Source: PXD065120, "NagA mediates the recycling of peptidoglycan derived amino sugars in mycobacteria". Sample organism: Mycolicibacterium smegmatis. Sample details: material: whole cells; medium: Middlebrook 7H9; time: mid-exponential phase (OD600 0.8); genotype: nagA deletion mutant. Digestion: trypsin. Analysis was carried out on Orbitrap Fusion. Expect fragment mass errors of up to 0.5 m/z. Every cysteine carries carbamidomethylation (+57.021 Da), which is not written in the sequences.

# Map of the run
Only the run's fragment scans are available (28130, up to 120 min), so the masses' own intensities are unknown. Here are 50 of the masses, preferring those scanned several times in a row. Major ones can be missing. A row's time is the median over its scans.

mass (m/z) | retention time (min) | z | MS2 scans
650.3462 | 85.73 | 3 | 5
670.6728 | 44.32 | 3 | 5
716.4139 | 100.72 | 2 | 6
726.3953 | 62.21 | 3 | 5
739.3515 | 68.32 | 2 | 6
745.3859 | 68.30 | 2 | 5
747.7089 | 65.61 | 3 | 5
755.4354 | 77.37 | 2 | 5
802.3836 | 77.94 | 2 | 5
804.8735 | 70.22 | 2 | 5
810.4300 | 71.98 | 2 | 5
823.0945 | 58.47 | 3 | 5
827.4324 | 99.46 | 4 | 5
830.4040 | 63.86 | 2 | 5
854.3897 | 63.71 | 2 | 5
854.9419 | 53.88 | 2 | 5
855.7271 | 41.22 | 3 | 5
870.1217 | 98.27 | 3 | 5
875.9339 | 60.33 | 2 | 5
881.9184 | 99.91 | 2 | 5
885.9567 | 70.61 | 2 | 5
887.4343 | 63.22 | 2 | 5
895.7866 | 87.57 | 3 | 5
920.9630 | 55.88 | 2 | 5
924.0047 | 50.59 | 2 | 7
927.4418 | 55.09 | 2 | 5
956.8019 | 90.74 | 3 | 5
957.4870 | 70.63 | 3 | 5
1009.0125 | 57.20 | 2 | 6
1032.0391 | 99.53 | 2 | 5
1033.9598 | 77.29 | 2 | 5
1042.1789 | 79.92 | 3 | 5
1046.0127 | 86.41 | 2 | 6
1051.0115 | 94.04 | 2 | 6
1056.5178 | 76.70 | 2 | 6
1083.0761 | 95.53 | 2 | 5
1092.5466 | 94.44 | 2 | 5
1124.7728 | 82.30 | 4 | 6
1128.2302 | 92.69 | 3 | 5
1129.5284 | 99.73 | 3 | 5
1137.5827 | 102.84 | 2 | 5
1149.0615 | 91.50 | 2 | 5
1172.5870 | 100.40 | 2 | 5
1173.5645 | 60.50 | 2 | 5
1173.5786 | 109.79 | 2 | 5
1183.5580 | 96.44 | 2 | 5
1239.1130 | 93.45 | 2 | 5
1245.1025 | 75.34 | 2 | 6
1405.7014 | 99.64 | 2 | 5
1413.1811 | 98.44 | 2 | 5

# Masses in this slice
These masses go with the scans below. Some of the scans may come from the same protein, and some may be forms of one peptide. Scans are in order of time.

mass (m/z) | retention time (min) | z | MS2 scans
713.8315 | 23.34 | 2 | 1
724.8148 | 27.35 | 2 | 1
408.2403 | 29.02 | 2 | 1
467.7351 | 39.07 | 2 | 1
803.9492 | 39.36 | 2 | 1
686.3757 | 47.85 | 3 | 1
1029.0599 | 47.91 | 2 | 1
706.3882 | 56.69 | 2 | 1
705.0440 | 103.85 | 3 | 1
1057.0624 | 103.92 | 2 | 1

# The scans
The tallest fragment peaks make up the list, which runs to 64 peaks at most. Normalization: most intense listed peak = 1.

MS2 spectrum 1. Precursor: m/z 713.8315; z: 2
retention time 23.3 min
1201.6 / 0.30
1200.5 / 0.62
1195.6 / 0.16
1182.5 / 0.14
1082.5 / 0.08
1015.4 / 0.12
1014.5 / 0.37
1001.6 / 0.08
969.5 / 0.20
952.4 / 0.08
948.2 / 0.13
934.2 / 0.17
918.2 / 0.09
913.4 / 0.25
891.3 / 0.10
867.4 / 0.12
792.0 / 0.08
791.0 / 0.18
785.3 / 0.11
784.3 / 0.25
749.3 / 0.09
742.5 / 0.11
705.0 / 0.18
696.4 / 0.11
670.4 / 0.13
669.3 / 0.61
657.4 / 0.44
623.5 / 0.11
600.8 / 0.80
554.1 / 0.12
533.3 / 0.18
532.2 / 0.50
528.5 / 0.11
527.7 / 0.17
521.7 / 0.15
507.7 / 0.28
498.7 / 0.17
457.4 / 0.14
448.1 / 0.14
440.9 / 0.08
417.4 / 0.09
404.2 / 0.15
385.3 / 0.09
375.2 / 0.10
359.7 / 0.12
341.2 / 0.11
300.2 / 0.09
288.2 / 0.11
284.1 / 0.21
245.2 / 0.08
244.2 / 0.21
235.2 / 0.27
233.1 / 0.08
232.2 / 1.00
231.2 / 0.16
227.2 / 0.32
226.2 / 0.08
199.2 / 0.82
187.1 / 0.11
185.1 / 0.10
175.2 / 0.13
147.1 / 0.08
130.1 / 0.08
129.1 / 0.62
Marked peaks:
175.2  y1
232.2  y2
404.2  y4
532.2  y6
669.3  y7
784.3  y8
913.4  y9
457.4  y9²⁺
1014.5  y10
507.7  y10²⁺
1200.5  y12
600.8  y12²⁺
657.4  y13²⁺
227.2  b2
284.1  b3
952.4  b9
1195.6  b12
199.2  a2
385.3  a4
867.4  a8
705.0  p-H2O²⁺
533.3  y6 iso1
670.4  y7 iso1
785.3  y8 iso1
1015.4  y10 iso1
1201.6  y12 iso1
Likeliest peptide: LLGETEDHGAGDGR [99%]

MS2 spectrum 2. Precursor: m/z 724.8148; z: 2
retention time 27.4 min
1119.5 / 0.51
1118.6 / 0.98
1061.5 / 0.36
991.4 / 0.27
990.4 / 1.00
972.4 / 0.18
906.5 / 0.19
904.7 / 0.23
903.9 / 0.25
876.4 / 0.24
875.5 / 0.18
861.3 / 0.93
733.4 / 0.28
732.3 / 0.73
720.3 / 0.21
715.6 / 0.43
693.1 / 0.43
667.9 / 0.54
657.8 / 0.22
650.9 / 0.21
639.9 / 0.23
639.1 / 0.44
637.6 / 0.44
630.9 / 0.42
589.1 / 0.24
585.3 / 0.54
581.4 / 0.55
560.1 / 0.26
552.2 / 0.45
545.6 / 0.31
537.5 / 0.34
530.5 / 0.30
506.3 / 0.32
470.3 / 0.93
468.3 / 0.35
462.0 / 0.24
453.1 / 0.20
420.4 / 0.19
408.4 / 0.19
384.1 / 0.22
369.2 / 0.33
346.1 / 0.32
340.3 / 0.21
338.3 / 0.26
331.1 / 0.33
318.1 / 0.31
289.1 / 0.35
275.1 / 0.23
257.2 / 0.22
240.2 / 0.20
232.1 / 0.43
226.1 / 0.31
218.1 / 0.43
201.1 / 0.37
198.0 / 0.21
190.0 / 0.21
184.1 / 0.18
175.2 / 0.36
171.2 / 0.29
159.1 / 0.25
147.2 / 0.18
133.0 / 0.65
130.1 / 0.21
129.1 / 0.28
Marked peaks:
175.2  y1
232.1  y2
369.2  y3
470.3  y4
585.3  y5
732.3  y6
861.3  y7
990.4  y8
1061.5  y9
1118.6  y10
171.2  b2
331.1  b3
972.4  y8-H2O
715.6  p-H2O²⁺
733.4  y6 iso1
991.4  y8 iso1
1119.5  y10 iso1
Likeliest peptide: IGCGAEEFDTHGR [99%]

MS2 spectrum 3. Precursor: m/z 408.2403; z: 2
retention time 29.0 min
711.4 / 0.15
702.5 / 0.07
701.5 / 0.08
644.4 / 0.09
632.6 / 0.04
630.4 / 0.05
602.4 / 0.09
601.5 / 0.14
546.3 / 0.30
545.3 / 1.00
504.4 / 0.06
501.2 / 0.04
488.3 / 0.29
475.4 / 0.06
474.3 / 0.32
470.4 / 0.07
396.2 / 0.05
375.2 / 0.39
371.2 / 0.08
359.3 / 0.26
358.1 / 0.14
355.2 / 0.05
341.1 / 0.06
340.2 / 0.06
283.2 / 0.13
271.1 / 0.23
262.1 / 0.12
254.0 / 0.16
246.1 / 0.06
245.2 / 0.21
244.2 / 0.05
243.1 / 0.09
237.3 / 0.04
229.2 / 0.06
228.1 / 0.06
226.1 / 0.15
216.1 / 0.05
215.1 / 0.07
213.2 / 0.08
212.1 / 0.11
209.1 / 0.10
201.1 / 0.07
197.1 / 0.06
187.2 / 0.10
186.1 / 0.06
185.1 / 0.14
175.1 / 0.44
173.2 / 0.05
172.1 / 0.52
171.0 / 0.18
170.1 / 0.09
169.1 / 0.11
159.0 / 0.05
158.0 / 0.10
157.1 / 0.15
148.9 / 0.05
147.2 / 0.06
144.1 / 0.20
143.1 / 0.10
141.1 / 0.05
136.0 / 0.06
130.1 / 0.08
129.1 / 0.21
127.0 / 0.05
Marked peaks:
175.1  y1
262.1  y2
375.2  y3
474.3  y4
545.3  y5
644.4  y6
701.5  y7
172.1  b2
271.1  b3
157.1  y1-H2O
245.2  y2-NH3
144.1  a2
243.1  a3
475.4  y4 iso1
546.3  y5 iso1
Likeliest peptide: NGVAVLSR [99%]

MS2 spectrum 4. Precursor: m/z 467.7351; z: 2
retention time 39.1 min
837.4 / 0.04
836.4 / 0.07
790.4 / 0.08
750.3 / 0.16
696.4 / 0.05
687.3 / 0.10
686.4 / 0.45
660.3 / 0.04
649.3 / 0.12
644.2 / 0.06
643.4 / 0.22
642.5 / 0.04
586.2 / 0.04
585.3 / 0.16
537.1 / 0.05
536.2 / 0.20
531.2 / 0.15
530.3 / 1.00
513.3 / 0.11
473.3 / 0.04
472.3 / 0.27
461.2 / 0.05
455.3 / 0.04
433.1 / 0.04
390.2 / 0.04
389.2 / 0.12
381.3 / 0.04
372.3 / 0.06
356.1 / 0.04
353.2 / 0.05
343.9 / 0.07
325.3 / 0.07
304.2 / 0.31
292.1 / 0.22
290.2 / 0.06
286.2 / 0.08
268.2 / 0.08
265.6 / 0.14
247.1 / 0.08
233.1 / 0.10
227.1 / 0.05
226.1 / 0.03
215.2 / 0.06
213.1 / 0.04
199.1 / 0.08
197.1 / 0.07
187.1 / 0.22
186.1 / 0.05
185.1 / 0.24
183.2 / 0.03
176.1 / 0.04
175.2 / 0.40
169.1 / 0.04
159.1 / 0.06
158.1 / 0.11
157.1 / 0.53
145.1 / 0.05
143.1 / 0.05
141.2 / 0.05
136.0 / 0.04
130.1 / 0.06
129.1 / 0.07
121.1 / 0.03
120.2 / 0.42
Marked peaks:
175.2  y1
304.2  y2
433.1  y3
530.3  y4
265.6  y4²⁺
643.4  y5
790.4  y6
145.1  b2
292.1  b3
157.1  y1-H2O
286.2  y2-H2O
513.3  y4-NH3
120.2  Imm-F
531.2  y4 iso1
644.2  y5 iso1
Likeliest peptide: SGFLPEER [99%]

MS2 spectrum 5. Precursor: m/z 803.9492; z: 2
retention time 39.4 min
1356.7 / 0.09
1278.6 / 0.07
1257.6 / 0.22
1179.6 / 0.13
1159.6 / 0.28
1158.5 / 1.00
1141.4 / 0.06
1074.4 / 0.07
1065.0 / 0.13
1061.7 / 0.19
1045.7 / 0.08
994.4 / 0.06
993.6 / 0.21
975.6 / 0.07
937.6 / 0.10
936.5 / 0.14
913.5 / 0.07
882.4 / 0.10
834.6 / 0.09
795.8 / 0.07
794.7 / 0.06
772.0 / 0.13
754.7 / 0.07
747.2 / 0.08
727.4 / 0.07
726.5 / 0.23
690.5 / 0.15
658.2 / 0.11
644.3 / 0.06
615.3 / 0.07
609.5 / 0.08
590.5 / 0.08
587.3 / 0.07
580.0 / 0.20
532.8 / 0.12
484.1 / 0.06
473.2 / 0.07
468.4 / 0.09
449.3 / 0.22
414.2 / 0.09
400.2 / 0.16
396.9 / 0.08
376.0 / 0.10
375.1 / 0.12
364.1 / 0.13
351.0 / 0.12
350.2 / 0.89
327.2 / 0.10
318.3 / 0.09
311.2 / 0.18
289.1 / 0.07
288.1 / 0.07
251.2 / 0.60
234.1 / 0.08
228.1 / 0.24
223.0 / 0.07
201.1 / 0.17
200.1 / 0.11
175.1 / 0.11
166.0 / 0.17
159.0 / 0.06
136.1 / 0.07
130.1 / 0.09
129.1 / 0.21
Marked peaks:
175.1  y1
400.2  y4
726.5  y7
936.5  y9
993.6  y10
532.8  y11²⁺
1179.6  y12
590.5  y12²⁺
1278.6  y13
690.5  y14²⁺
747.2  y15²⁺
228.1  b2
975.6  y10-H2O
311.2  b3-H2O
1061.7  b11-H2O
200.1  a2
727.4  y7 iso1
937.6  y9 iso1
Likeliest peptide: NLTVDAGPLPTKPGAR [99%]

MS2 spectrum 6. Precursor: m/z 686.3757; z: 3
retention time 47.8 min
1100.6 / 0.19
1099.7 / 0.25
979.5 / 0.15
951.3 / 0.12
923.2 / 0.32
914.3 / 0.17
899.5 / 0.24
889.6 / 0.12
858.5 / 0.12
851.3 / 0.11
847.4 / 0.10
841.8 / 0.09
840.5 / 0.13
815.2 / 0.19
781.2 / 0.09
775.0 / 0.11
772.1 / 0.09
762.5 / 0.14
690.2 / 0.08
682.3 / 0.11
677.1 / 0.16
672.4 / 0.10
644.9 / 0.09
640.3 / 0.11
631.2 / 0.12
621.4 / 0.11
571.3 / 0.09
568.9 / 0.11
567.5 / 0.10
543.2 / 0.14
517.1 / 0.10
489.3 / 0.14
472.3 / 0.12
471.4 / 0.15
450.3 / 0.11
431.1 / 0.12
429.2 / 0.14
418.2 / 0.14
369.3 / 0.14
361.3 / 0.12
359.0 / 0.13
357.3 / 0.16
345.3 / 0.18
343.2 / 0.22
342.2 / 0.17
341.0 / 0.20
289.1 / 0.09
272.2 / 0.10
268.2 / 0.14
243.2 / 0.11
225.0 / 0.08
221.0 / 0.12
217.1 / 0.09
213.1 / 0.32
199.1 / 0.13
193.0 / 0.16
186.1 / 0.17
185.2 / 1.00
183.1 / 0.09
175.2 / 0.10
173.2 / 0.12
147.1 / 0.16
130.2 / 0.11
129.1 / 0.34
Marked peaks:
147.1  y1
418.2  y4
489.3  y5
345.3  y7²⁺
889.6  y9
1099.7  y11
815.2  y16²⁺
858.5  y17²⁺
923.2  y18²⁺
979.5  y19²⁺
213.1  b2
429.2  b4
899.5  b18²⁺
129.1  y1-H2O
243.2  y2-NH3
672.4  y7-NH3
185.2  a2
1100.6  y11 iso1
Likeliest peptide: VIESSQEGKPISLAEASAIK [99%]

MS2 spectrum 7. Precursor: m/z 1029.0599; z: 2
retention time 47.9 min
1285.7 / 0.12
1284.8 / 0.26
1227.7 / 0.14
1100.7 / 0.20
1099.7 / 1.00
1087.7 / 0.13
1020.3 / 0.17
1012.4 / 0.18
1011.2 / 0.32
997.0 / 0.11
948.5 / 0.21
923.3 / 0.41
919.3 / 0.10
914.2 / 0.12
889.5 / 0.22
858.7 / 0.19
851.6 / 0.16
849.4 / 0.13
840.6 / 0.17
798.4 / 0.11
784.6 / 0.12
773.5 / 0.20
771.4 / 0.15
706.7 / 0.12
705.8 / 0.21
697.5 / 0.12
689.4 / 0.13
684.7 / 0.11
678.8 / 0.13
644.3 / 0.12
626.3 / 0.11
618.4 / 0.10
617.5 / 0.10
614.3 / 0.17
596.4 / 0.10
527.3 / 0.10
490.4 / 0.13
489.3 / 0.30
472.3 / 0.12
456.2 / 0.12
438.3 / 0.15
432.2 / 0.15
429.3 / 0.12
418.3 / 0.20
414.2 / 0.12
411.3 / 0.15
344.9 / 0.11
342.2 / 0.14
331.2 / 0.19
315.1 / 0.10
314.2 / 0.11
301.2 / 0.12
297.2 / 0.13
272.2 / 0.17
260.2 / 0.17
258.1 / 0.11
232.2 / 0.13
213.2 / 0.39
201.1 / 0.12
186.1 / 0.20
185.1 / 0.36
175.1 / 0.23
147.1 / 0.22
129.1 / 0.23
Same neutral mass as scan 6, at another charge and at about the same time. Shared peaks include scan 6's b4, y1, y4, y5, y9, y11, y17²⁺ and y18²⁺.
Marked peaks:
147.1  y1
260.2  y2
331.2  y3
418.3  y4
489.3  y5
618.4  y6
689.4  y7
889.5  y9
1099.7  y11
1227.7  y12
614.3  y12²⁺
1284.8  y13
771.4  y15²⁺
858.7  y17²⁺
923.3  y18²⁺
213.2  b2
342.2  b3
429.3  b4
644.3  b6
773.5  b7
129.1  y1-H2O
472.3  y5-NH3
411.3  b4-H2O
626.3  b6-H2O
185.1  a2
314.2  a3 or y3-NH3
1020.3  p-H2O²⁺
490.4  y5 iso1
1100.7  y11 iso1
1285.7  y13 iso1
Likeliest peptide: VIESSQEGKPISLAEASAIK [99%]

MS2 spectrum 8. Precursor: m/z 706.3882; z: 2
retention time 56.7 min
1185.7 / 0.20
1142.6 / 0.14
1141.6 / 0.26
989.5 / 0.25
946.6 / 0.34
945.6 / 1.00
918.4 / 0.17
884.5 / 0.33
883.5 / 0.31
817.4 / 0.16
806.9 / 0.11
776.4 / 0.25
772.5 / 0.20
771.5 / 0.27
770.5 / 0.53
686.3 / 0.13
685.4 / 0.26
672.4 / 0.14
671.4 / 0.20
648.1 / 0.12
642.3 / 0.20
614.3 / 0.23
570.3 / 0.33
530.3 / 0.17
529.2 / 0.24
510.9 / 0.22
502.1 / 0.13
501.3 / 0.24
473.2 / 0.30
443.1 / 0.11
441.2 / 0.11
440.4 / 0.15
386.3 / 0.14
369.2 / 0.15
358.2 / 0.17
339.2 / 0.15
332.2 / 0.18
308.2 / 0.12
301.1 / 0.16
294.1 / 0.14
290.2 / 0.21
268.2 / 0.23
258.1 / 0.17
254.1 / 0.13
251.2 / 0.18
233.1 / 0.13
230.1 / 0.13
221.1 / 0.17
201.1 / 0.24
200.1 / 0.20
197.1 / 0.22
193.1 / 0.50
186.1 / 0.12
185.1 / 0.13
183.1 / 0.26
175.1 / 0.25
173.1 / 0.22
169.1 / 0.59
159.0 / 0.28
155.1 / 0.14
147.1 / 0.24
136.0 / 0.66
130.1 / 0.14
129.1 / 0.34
Marked peaks:
175.1  y1
473.2  y5
570.3  y6
671.4  y7
770.5  y8
883.5  y9
510.9  y10²⁺
529.2  b4
642.3  b5
201.1  a2
501.3  a4
614.3  a5
136.0  Imm-Y
771.5  y8 iso1
Likeliest peptide: IDYHLVTPGLAGR [99%]

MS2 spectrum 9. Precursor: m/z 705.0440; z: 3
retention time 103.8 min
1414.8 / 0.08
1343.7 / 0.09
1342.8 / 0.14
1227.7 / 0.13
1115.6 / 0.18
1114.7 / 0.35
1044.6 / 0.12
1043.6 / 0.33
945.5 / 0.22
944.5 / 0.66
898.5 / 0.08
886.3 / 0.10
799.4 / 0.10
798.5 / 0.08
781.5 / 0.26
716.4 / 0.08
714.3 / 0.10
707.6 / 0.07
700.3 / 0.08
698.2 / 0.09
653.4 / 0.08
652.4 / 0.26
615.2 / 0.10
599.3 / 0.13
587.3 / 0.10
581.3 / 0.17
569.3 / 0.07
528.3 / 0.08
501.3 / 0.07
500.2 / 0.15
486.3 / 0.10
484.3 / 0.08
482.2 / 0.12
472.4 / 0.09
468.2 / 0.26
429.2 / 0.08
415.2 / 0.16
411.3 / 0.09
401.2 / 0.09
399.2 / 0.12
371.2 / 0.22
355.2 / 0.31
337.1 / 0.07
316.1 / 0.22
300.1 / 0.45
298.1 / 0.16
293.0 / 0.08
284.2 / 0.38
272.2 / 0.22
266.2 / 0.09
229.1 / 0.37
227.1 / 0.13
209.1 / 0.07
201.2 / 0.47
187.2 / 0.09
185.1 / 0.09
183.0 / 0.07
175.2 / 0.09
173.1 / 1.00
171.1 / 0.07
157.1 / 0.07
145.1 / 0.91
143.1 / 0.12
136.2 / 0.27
Marked peaks:
284.2  y2
355.2  y3
468.2  y4
581.3  y5
652.4  y6
781.5  y7
944.5  y8
1043.6  y9
1114.7  y10
1227.7  y11
1342.8  y12
707.6  y13²⁺
173.1  b2
272.2  b3
401.2  b4
201.2  b4²⁺
587.3  b6
700.3  b7
886.3  b9
500.2  b10²⁺
266.2  y2-H2O
337.1  y3-H2O
569.3  b6-H2O
145.1  a2
136.2  Imm-Y
653.4  y6 iso1
945.5  y8 iso1
1044.6  y9 iso1
1115.6  y10 iso1
1343.7  y12 iso1
Likeliest peptide: TAVEADLADLAVYEALLAHK [99%]

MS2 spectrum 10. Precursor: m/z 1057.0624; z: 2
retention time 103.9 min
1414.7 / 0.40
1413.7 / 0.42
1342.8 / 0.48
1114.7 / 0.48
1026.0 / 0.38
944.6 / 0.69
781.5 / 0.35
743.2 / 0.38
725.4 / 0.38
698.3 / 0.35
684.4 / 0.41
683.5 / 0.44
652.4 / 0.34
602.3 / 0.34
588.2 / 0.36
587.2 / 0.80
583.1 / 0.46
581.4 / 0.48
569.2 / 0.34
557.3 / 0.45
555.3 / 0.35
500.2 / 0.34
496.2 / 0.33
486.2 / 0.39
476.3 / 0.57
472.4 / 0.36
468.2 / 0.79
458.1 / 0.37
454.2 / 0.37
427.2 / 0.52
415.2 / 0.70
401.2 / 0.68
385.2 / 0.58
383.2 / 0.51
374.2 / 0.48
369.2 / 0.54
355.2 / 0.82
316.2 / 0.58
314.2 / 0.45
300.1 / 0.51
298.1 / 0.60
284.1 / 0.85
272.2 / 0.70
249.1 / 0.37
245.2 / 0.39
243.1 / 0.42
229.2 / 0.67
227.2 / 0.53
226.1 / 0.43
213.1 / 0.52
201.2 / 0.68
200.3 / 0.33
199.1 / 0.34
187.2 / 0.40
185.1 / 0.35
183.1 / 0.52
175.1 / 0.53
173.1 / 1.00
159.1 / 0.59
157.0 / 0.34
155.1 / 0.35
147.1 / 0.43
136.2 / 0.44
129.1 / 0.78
Same neutral mass as scan 9, at another charge and at about the same time. Recurring here: scan 9's y3, y4, y5, y6, y7, y8, y10 and y12.
Marked peaks:
147.1  y1
284.1  y2
355.2  y3
468.2  y4
581.4  y5
652.4  y6
781.5  y7
944.6  y8
1114.7  y10
1342.8  y12
1413.7  y13
173.1  b2
272.2  b3
401.2  b4
587.2  b6
129.1  y1-H2O
383.2  b4-H2O
454.2  b5-H2O
569.2  b6-H2O
136.2  Imm-Y
588.2  b6 iso1
1414.7  y13 iso1
Likeliest peptide: TAVEADLADLAVYEALLAHK [99%]

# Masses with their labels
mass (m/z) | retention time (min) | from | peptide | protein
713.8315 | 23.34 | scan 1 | LLGETEDHGAGDGR | Acyl-CoA dehydrogenase (A0QYT7)
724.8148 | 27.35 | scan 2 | IGCGAEEFDTHGR | Exodeoxyribonuclease III Xth (I7G647)
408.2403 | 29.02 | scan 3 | NGVAVLSR | Exodeoxyribonuclease III Xth (I7G647)
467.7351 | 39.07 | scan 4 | SGFLPEER | Exodeoxyribonuclease III Xth (I7G647)
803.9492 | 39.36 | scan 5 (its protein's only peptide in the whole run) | NLTVDAGPLPTKPGAR | MOSC domain protein (I7FE72) (rests on one peptide)
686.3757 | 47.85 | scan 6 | VIESSQEGKPISLAEASAIK | Acyl-CoA dehydrogenase (A0QYT7)
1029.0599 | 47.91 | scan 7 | VIESSQEGKPISLAEASAIK | Acyl-CoA dehydrogenase (A0QYT7)
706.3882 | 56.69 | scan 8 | IDYHLVTPGLAGR | Exodeoxyribonuclease III Xth (I7G647)
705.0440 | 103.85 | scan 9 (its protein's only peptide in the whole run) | TAVEADLADLAVYEALLAHK | DUF5319 domain-containing protein (I7F8Z3) (rests on one peptide)
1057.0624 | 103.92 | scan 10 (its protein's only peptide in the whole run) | TAVEADLADLAVYEALLAHK | DUF5319 domain-containing protein (I7F8Z3) (rests on one peptide)

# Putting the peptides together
- Scans 1, 6 and 7: 2 peptides of Acyl-CoA dehydrogenase (MSMEG_3783, A0QYT7). These scans cover residues 250-263 and 333-352 of its 411 residues.
- Scans 2, 3, 4 and 8: 4 peptides of Exodeoxyribonuclease III Xth (MSMEI_1617, I7G647). These scans cover residues 80-87, 95-107, 182-189 and 233-245 of its 273 residues.